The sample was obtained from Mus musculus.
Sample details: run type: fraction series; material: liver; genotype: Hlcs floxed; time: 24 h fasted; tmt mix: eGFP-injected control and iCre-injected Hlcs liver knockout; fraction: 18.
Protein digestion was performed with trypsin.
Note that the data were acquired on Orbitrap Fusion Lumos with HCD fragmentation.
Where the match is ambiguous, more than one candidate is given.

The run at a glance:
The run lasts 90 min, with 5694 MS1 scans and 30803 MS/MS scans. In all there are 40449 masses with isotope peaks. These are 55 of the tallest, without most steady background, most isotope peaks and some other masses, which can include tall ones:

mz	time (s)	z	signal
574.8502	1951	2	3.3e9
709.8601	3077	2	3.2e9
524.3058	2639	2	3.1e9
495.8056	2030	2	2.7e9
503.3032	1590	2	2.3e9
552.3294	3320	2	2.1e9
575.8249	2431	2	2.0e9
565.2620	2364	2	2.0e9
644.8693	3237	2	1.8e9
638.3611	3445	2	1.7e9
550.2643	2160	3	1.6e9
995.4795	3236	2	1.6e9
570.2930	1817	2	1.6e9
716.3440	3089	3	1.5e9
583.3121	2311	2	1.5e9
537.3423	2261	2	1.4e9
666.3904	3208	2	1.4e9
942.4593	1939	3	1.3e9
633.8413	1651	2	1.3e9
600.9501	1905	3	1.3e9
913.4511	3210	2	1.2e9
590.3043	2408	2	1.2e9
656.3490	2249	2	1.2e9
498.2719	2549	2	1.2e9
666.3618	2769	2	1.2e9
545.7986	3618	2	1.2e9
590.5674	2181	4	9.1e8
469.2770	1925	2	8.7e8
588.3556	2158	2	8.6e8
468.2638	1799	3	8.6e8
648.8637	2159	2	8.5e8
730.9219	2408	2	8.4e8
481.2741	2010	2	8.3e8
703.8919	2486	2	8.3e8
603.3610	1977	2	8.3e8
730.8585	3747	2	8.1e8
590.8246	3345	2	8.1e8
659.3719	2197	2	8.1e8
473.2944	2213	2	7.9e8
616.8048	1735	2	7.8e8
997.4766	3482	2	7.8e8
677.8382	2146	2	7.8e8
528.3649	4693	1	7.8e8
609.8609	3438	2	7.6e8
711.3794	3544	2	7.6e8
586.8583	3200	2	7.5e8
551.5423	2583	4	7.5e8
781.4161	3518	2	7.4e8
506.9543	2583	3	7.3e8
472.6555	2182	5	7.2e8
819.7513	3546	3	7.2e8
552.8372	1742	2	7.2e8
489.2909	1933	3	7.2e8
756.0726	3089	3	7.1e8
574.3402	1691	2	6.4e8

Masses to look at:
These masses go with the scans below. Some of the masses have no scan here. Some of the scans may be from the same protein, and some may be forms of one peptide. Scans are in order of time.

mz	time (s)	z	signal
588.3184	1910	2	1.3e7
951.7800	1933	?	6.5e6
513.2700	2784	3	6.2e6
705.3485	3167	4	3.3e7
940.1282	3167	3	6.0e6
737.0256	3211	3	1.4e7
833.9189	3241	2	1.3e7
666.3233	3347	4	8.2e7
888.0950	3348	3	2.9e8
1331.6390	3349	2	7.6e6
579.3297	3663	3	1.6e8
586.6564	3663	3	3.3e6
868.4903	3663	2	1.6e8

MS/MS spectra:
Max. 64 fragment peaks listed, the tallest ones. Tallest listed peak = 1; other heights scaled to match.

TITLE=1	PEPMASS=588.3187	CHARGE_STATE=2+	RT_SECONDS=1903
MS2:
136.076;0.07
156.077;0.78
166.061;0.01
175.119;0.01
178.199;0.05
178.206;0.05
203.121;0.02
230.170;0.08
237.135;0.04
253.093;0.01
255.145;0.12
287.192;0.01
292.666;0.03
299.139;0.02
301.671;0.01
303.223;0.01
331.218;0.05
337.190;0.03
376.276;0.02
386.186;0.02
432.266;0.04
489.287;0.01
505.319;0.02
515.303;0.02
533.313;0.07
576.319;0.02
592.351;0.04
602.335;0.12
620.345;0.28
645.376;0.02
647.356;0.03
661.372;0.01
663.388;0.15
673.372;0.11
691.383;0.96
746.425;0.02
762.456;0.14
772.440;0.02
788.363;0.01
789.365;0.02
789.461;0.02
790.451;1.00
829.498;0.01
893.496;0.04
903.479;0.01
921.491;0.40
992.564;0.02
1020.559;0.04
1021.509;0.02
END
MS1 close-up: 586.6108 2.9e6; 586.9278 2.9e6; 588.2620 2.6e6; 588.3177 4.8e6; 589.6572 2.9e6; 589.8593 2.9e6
Fragment assignments: 156.077 y1 | 255.145 y2 | 386.186 y3 | 331.218 b1 | 432.266 b2 | 533.313 b3 | 620.345 b4 | 691.383 b5 | 790.451 b6 | 921.491 b7 | 1020.559 b8 | 237.135 y2-H2O | 515.303 b3-H2O | 602.335 b4-H2O | 673.372 b5-H2O | 772.440 b6-H2O | 903.479 b7-H2O | 303.223 a1 | 505.319 a3 | 592.351 a4 | 663.388 a5 | 762.456 a6 | 893.496 a7 | 992.564 a8 | 230.170 cleaved tag
Rank 1: [TMT6plex]-TTTSAVMVH (0.99)
Protein: Carboxylesterase 1D (Ces1d, Q8VCT4)

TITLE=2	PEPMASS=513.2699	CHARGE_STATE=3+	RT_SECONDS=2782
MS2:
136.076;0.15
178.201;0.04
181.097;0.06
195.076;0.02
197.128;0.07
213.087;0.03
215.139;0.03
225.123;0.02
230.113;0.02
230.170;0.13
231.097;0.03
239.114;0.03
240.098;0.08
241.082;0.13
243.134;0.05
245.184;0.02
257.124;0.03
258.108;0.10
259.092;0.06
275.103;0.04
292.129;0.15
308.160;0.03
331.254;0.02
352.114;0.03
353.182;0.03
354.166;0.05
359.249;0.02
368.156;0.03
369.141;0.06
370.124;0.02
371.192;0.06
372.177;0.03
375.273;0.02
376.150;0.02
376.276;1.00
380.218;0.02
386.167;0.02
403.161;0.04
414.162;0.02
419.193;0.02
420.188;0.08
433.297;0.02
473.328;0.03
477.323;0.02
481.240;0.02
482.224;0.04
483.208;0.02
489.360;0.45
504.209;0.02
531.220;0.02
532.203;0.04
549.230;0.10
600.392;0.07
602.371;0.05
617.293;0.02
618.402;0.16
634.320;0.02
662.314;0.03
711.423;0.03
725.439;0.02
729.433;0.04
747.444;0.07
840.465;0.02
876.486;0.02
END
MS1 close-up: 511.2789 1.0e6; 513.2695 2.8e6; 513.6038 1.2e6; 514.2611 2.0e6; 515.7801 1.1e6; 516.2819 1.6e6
Fragment assignments: 376.276 y1 | 489.360 y2 | 245.184 y2 2+ | 618.402 y3 | 747.444 y4 | 876.486 y5 | 292.129 b2 | 420.188 b3 | 549.230 b4 | 662.314 b5 | 359.249 y1-NH3 | 600.392 y3-H2O | 729.433 y4-H2O | 275.103 b2-NH3 | 403.161 b3-NH3 | 531.220 b4-H2O | 532.203 b4-NH3 | 634.320 a5 | 215.139 internal EL-CO | 225.123 internal EL-H2O | 230.113 internal QE-CO | 231.097 internal EE-CO | 240.098 internal QE-H2O | 241.082 internal EE-H2O | 243.134 internal EL | 257.124 internal QQ | 258.108 internal QE | 259.092 internal EE | 353.182 internal QEL-H2O | 354.166 internal ELE-H2O | 368.156 internal QQE-H2O | 371.192 internal QEL | 372.177 internal ELE | 386.167 internal QQE | 136.076 imm. Y | 230.170 cleaved tag
Rank 1: YQQELEEEIK[TMT6plex] (0.99)
Protein: Atlastin-3 (Atl3, Q91YH5)

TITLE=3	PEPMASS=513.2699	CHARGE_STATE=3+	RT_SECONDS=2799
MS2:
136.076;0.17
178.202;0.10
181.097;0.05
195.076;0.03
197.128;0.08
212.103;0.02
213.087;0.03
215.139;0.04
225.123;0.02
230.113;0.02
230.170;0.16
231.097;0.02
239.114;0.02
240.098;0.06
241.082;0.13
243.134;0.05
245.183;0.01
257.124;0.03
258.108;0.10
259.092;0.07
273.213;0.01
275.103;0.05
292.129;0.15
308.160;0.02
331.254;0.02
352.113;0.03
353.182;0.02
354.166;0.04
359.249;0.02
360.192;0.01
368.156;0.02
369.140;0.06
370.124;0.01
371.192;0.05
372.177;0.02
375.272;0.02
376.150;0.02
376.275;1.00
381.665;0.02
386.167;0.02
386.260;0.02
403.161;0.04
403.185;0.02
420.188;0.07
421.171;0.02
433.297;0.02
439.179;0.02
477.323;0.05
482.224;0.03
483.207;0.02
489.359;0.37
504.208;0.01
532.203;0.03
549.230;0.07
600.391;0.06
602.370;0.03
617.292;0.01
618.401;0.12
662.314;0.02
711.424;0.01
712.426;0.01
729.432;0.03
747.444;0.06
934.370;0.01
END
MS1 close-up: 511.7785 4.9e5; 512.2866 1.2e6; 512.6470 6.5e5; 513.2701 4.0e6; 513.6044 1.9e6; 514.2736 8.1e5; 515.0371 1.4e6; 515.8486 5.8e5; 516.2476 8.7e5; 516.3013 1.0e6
Same precursor as scan 2 and at about the same time. Shared peaks include scan 2's b3, b4, b5, y1, y2, y2 2+, y3 and y4.
Fragment assignments: 376.275 y1 | 489.359 y2 | 245.183 y2 2+ | 618.401 y3 | 747.444 y4 | 292.129 b2 | 420.188 b3 | 549.230 b4 | 662.314 b5 | 359.249 y1-NH3 | 600.391 y3-H2O | 729.432 y4-H2O | 275.103 b2-NH3 | 403.161 b3-NH3 | 532.203 b4-NH3 | 215.139 internal EL-CO | 225.123 internal EL-H2O | 230.113 internal QE-CO | 231.097 internal EE-CO | 240.098 internal QE-H2O | 241.082 internal EE-H2O | 243.134 internal EL | 257.124 internal QQ | 258.108 internal QE | 259.092 internal EE | 353.182 internal QEL-H2O | 354.166 internal ELE-H2O | 368.156 internal QQE-H2O | 371.192 internal QEL | 372.177 internal ELE | 386.167 internal QQE | 136.076 imm. Y | 230.170 cleaved tag
Rank 1: YQQELEEEIK[TMT6plex] (0.99)
Protein: Atlastin-3 (Atl3, Q91YH5)

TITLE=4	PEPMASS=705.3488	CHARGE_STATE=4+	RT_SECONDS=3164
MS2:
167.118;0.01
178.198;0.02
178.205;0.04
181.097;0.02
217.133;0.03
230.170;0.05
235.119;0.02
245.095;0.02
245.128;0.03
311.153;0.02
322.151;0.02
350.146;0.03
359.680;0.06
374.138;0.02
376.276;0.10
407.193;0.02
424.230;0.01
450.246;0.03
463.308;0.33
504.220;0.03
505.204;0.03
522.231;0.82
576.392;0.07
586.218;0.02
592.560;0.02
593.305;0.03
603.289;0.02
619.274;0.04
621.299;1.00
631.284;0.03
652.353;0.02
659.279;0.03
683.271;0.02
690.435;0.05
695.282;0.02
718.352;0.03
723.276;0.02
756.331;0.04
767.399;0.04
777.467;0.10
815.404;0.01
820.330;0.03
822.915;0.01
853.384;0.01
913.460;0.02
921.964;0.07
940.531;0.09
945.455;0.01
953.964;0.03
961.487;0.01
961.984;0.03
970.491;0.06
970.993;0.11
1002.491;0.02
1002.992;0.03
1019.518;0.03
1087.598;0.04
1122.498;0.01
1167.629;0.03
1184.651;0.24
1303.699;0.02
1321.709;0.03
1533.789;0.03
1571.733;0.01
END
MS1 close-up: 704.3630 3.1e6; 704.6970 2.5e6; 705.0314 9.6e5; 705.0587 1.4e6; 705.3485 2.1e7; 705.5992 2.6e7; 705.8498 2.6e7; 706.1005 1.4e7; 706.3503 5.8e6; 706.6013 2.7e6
Fragment assignments: 376.276 y1 | 463.308 y2 | 576.392 y3 | 690.435 y4 | 777.467 y5 | 940.531 y6 | 1087.598 y7 | 1184.651 y8 | 1321.709 y9 | 1533.789 y11 | 767.399 y11 2+ | 953.964 y14 2+ | 1002.491 y15 2+ | 522.231 b4 | 621.299 b5 | 311.153 b5 2+ | 718.352 b6 | 359.680 b6 2+ | 815.404 b7 | 1167.629 y8-NH3 | 1303.699 y9-H2O | 652.353 y9-H2O 2+ | 822.915 y12-H2O 2+ | 921.964 y14-CH4SO 2+ | 945.455 y14-NH3 2+ | 970.491 y15-CH4SO 2+ | 504.220 b4-H2O | 505.204 b4-NH3 | 603.289 b5-H2O | 593.305 a5 | 217.133 internal PF-CO | 235.119 internal HP | 245.095 internal PM[Oxidation] | 245.128 internal PF | 350.146 internal PDH | 374.138 internal PM[Oxidation]E | 586.218 internal PM[Oxidation]EPD | 683.271 internal PPM[Oxidation]EPD | 723.276 internal PM[Oxidation]EPDH | 230.170 cleaved tag | 970.993 y15-CH4SO 2+ isotope | 1002.992 y15 2+ isotope
Rank 1: RSYDVPPPPM[Oxidation]EPDHPFYSNISK[TMT6plex] (0.95)
Protein: Phosphoglycerate mutase 1 (Pgam1, Q9DBJ1)

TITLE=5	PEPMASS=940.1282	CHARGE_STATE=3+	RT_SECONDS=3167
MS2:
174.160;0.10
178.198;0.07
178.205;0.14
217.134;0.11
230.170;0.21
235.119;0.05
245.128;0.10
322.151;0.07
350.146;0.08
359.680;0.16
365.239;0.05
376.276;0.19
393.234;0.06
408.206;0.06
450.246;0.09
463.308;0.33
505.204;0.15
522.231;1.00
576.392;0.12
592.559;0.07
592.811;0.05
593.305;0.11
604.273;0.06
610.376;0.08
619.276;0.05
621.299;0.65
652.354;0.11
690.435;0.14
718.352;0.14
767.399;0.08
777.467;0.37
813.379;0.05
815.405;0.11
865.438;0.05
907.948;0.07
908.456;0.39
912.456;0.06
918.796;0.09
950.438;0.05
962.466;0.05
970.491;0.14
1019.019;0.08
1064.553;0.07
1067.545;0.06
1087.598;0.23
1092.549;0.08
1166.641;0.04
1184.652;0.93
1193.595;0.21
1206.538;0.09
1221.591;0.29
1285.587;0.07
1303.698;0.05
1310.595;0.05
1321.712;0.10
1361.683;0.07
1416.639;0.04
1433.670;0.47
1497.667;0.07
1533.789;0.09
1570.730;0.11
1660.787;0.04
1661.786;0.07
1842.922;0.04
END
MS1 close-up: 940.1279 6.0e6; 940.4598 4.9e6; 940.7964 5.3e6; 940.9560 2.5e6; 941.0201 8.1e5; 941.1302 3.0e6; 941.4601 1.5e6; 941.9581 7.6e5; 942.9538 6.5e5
The same neutral mass as scan 4, at another charge and at about the same time. Recurring here: scan 4's y3, y4, y5, y7, y8, y9, y11 and y11 2+.
Fragment assignments: 376.276 y1 | 463.308 y2 | 576.392 y3 | 690.435 y4 | 777.467 y5 | 1087.598 y7 | 1184.652 y8 | 1321.712 y9 | 1533.789 y11 | 767.399 y11 2+ | 522.231 b4 | 621.299 b5 | 718.352 b6 | 359.680 b6 2+ | 815.405 b7 | 408.206 b7 2+ | 912.456 b8 | 1285.587 b11 | 1497.667 b13 | 1166.641 y8-H2O | 1303.698 y9-H2O | 652.354 y9-H2O 2+ | 1842.922 y14-CH4SO | 505.204 b4-NH3 | 604.273 b5-NH3 | 1092.549 b10-CH4SO | 1221.591 b11-CH4SO | 1433.670 b13-CH4SO | 1570.730 b14-CH4SO | 593.305 a5 | 918.796 precursor-CH4SO 3+ | 217.134 internal PF-CO | 235.119 internal HP | 245.128 internal PF | 350.146 internal PDH | 230.170 cleaved tag
Rank 1: RSYDVPPPPM[Oxidation]EPDHPFYSNISK[TMT6plex] (0.95)
Protein: Phosphoglycerate mutase 1 (Pgam1, Q9DBJ1)

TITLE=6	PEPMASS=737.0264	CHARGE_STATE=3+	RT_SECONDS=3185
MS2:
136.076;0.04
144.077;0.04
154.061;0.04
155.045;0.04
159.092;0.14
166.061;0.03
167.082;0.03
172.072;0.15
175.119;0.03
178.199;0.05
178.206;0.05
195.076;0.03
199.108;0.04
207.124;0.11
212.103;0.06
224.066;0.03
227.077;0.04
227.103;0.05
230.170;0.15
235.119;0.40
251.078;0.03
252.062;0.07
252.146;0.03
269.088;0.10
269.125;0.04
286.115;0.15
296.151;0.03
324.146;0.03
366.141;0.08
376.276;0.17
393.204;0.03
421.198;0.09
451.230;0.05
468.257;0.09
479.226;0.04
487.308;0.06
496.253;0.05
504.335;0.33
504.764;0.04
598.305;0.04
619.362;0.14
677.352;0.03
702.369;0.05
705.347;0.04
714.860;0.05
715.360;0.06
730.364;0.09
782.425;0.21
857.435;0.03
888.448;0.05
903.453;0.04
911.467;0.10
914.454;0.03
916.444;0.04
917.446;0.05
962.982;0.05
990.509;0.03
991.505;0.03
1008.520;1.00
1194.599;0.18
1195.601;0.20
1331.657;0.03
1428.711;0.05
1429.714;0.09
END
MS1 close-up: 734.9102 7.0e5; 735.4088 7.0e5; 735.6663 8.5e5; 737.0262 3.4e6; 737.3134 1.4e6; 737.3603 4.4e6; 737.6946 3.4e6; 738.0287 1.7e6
Fragment assignments: 376.276 y1 | 504.335 y2 | 619.362 y3 | 782.425 y4 | 911.467 y5 | 1008.520 y6 | 504.764 y6 2+ | 1194.599 y7 | 1331.657 y8 | 1428.711 y9 | 714.860 y9 2+ | 172.072 b2 | 286.115 b3 | 487.308 y2-NH3 | 990.509 y6-H2O | 496.253 y6-NH3 2+ | 154.061 b2-H2O | 155.045 b2-NH3 | 269.088 b3-NH3 | 366.141 b4-NH3 | 144.077 a2 | 199.108 internal PE-CO | 207.124 internal PH-CO | 212.103 internal NP | 227.103 internal PE | 235.119 internal PH | 269.125 internal GNP | 296.151 internal HW-CO | 324.146 internal HW | 421.198 internal PHW | 136.076 imm. Y | 159.092 imm. W | 230.170 cleaved tag | 715.360 y9 2+ isotope | 991.505 y6-H2O isotope | 1195.601 y7 isotope
Rank 1: NGNPNGGGLPHWPEYDQK[TMT6plex] (0.99)
Protein: Carboxylesterase 1D (Ces1d, Q8VCT4)

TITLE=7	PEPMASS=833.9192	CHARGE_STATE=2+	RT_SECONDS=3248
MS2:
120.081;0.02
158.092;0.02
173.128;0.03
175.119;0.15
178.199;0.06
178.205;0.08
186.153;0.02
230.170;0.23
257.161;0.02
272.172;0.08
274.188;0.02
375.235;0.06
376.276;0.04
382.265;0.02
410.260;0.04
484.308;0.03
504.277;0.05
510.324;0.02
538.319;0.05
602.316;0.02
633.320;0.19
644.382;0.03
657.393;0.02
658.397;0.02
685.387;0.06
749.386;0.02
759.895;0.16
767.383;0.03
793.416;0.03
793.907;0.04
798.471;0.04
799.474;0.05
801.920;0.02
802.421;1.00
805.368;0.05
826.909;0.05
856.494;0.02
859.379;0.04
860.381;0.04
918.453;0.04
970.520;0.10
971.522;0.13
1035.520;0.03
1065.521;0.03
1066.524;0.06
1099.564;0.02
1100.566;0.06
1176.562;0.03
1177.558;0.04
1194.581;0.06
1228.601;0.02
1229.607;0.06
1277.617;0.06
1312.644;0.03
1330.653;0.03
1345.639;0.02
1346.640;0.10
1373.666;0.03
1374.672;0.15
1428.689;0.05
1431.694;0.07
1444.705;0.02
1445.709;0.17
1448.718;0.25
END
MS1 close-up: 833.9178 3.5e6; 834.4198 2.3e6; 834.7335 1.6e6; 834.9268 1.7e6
Fragment assignments: 175.119 y1 | 274.188 y2 | 375.235 y3 | 504.277 y4 | 633.320 y5 | 805.368 y7 | 918.453 y8 | 1065.521 y9 | 602.316 b3 | 749.386 b4 | 158.092 y1-NH3 | 257.161 y2-NH3 | 1176.562 y10-NH3 | 410.260 b2-CH4SO | 538.319 b3-CH4SO | 685.387 b4-CH4SO | 798.471 b5-CH4SO | 970.520 b7-CH4SO | 1099.564 b8-CH4SO | 1228.601 b9-CH4SO | 801.920 precursor-CH4SO 2+ | 120.081 imm. F | 230.170 cleaved tag | 1177.558 y10-NH3 isotope
Rank 1: [TMT6plex]-PM[Oxidation]QFLGDEETVR (0.98)
Protein: Phosphoglycerate mutase 1 (Pgam1, Q9DBJ1)

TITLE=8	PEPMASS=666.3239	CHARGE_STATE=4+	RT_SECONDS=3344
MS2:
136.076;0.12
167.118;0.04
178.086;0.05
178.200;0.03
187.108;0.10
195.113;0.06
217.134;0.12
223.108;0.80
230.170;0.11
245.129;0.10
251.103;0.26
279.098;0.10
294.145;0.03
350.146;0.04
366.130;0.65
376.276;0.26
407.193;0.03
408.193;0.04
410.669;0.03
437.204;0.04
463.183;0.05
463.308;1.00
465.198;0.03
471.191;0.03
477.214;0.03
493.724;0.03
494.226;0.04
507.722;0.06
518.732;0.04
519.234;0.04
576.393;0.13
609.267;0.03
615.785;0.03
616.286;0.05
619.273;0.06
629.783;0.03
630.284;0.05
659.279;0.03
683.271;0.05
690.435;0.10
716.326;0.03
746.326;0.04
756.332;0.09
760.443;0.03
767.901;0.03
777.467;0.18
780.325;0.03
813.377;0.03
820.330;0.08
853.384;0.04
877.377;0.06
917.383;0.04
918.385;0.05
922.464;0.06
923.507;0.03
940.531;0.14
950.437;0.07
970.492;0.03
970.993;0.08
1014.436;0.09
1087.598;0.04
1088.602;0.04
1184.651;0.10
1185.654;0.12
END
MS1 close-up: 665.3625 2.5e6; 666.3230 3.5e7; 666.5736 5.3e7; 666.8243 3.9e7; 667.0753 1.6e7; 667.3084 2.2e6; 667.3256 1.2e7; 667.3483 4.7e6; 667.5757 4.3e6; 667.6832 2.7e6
Relative to scan 5, this peptide measures about 156.10 Da lighter. Recurring here: that scan's y1, y2, y3, y4, y5, y7 and y8. Moved by the same mass: scan 5's b4 to 366.130 (b3 here), b5 to 465.198 (b4 here).
Fragment assignments: 376.276 y1 | 463.308 y2 | 576.393 y3 | 690.435 y4 | 777.467 y5 | 940.531 y6 | 1087.598 y7 | 1184.651 y8 | 251.103 b2 | 366.130 b3 | 465.198 b4 | 760.443 y5-NH3 | 923.507 y6-NH3 | 223.108 a2 | 437.204 a4 | 167.118 internal PP-CO | 195.113 internal PP | 217.134 internal PF-CO | 245.129 internal PF | 279.098 internal YD | 350.146 internal PDH | 408.193 internal PFY | 471.191 internal PPM[Oxidation]E | 609.267 internal PFYSN | 683.271 internal PPM[Oxidation]EPD | 136.076 imm. Y | 230.170 cleaved tag | 1088.602 y7 isotope | 1185.654 y8 isotope
Rank 1: SYDVPPPPM[Oxidation]EPDHPFYSNISK[TMT6plex] (0.85)
Protein: Phosphoglycerate mutase 1 (Pgam1, Q9DBJ1)

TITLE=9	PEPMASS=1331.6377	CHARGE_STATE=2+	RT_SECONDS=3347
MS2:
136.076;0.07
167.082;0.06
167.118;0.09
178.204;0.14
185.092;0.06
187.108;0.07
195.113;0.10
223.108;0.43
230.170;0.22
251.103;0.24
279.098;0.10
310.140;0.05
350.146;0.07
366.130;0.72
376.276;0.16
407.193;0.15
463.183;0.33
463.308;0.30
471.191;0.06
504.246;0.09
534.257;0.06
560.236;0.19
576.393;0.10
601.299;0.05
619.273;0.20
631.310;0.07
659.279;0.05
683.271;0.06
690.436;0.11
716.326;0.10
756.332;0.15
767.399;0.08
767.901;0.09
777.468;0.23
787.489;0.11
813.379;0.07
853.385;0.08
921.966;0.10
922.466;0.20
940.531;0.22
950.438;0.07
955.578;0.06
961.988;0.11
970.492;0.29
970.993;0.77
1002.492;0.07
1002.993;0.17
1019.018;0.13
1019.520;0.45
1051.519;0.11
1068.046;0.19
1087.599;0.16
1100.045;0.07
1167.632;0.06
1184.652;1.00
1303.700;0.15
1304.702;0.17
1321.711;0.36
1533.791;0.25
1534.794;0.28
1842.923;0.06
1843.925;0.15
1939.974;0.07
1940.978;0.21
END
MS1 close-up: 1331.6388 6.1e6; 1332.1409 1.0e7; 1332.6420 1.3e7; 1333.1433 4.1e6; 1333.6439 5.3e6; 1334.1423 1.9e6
The same neutral mass as scan 8, at another charge and at about the same time. Shared peaks include scan 8's y1, y2, y3, y4, y5, y6, y7 and y8.
Fragment assignments: 376.276 y1 | 463.308 y2 | 576.393 y3 | 690.436 y4 | 777.468 y5 | 940.531 y6 | 1087.599 y7 | 1184.652 y8 | 1321.711 y9 | 1533.791 y11 | 767.399 y11 2+ | 1002.492 y15 2+ | 251.103 b2 | 366.130 b3 | 1167.632 y8-NH3 | 1303.700 y9-H2O | 1842.923 y14-CH4SO | 1939.974 y15-CH4SO | 970.492 y15-CH4SO 2+ | 223.108 a2 | 167.118 internal PP-CO | 195.113 internal PP | 279.098 internal YD | 350.146 internal PDH | 471.191 internal PPM[Oxidation]E | 683.271 internal PPM[Oxidation]EPD | 136.076 imm. Y | 230.170 cleaved tag | 767.901 y11 2+ isotope | 1304.702 y9-H2O isotope | 1534.794 y11 isotope
Rank 1: SYDVPPPPM[Oxidation]EPDHPFYSNISK[TMT6plex] (0.95)
Protein: Phosphoglycerate mutase 1 (Pgam1, Q9DBJ1)

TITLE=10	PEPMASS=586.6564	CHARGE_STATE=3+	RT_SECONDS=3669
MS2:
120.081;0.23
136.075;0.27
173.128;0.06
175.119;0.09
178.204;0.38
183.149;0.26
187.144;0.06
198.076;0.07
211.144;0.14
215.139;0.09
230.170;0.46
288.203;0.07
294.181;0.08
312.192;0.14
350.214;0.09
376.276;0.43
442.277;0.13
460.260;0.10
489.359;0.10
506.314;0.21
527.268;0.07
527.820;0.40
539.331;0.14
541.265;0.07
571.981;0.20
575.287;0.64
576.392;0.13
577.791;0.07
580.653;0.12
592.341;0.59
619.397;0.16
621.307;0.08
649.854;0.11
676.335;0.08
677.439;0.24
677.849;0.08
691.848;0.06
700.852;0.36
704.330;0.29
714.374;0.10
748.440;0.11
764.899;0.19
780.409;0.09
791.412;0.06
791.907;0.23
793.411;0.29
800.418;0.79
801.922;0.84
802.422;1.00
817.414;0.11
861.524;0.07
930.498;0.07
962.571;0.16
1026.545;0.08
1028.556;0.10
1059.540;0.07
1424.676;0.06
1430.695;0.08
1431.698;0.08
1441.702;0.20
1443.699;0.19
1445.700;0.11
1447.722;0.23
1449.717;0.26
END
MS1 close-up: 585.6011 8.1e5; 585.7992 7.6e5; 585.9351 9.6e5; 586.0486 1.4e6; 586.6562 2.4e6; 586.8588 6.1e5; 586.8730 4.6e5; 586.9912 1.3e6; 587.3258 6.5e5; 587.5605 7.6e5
Fragment assignments: 376.276 y1 | 489.359 y2 | 576.392 y3 | 677.439 y4 | 527.820 y7 2+ | 592.341 y8 2+ | 649.854 y9 2+ | 714.374 y10 2+ | 460.260 b2 | 575.287 b3 | 704.330 b4 | 817.414 b5 | 930.498 b6 | 676.335 a4 | 580.653 precursor-H2O 3+ | 230.170 cleaved tag
Rank 1: [TMT6plex]-TEDELLETSLK[TMT6plex] plus a sodium ion in place of a proton (+21.982 Da), site not determined (0.90)
Protein: Carboxylesterase 1D (Ces1d, Q8VCT4)

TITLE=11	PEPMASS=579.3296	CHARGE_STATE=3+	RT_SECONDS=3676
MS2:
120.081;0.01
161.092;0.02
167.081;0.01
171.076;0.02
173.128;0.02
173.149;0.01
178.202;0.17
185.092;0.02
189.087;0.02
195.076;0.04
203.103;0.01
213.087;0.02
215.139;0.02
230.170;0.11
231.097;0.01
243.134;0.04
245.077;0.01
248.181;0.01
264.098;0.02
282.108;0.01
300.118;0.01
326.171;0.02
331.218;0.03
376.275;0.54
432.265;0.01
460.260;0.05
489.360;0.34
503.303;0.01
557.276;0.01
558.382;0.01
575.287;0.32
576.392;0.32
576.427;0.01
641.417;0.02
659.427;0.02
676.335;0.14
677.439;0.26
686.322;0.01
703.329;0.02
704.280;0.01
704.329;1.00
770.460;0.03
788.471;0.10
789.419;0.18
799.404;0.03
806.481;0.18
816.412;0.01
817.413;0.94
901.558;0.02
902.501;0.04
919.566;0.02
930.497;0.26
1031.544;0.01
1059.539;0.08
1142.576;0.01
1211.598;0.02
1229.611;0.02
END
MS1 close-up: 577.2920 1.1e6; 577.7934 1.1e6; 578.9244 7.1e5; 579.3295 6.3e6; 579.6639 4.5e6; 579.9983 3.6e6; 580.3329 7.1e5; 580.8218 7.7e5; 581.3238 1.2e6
Against scan 10, the neutral mass is about 21.98 Da lighter. Shared peaks include that scan's b3, b4, b5, b6, y1, y2, y3 and y4.
Fragment assignments: 376.275 y1 | 489.360 y2 | 576.392 y3 | 677.439 y4 | 806.481 y5 | 919.566 y6 | 331.218 b1 | 460.260 b2 | 575.287 b3 | 704.329 b4 | 817.413 b5 | 930.497 b6 | 1059.539 b7 | 558.382 y3-H2O | 659.427 y4-H2O | 788.471 y5-H2O | 901.558 y6-H2O | 557.276 b3-H2O | 686.322 b4-H2O | 799.404 b5-H2O | 1142.576 b8-H2O | 1229.611 b9-H2O | 432.265 a2 | 676.335 a4 | 789.419 a5 | 902.501 a6 | 1031.544 a7 | 161.092 internal TS-CO | 171.076 internal TS-H2O | 189.087 internal TS | 203.103 internal ET-CO | 213.087 internal ET-H2O | 215.139 internal EL-CO | 231.097 internal ET | 243.134 internal EL | 245.077 internal ED | 230.170 cleaved tag
Rank 1: [TMT6plex]-TEDELLETSLK[TMT6plex] (0.99)
Protein: Carboxylesterase 1D (Ces1d, Q8VCT4)

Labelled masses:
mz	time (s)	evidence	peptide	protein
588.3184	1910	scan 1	[TMT6plex]-TTTSAVMVH	Ces1d
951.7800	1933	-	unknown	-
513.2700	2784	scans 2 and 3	YQQELEEEIK[TMT6plex]	Atl3
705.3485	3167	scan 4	RSYDVPPPPM[Oxidation]EPDHPFYSNISK[TMT6plex]	Pgam1
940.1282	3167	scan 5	RSYDVPPPPM[Oxidation]EPDHPFYSNISK[TMT6plex]	Pgam1
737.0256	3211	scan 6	NGNPNGGGLPHWPEYDQK[TMT6plex]	Ces1d
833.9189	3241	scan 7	[TMT6plex]-PM[Oxidation]QFLGDEETVR	Pgam1
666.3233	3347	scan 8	SYDVPPPPM[Oxidation]EPDHPFYSNISK[TMT6plex]	Pgam1
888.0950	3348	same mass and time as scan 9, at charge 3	SYDVPPPPM[Oxidation]EPDHPFYSNISK[TMT6plex]	Pgam1
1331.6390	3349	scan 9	SYDVPPPPM[Oxidation]EPDHPFYSNISK[TMT6plex]	Pgam1
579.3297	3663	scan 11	[TMT6plex]-TEDELLETSLK[TMT6plex]	Ces1d
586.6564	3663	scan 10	[TMT6plex]-TEDELLETSLK[TMT6plex] + a sodium ion in place of a proton (+21.982 Da) (site open)	Ces1d
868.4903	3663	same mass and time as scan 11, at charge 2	[TMT6plex]-TEDELLETSLK[TMT6plex]	Ces1d

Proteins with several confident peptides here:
- Scans 1, 6, 10 and 11: 3 peptides of Carboxylesterase 1D (Ces1d, Q8VCT4). These scans cover residues 275-283, 289-299 and 504-521 of its 565 residues.
- Scans 4, 5, 7, 8 and 9: 3 peptides of Phosphoglycerate mutase 1 (Pgam1, Q9DBJ1). These scans cover residues 117-138 and 229-240 of its 254 residues.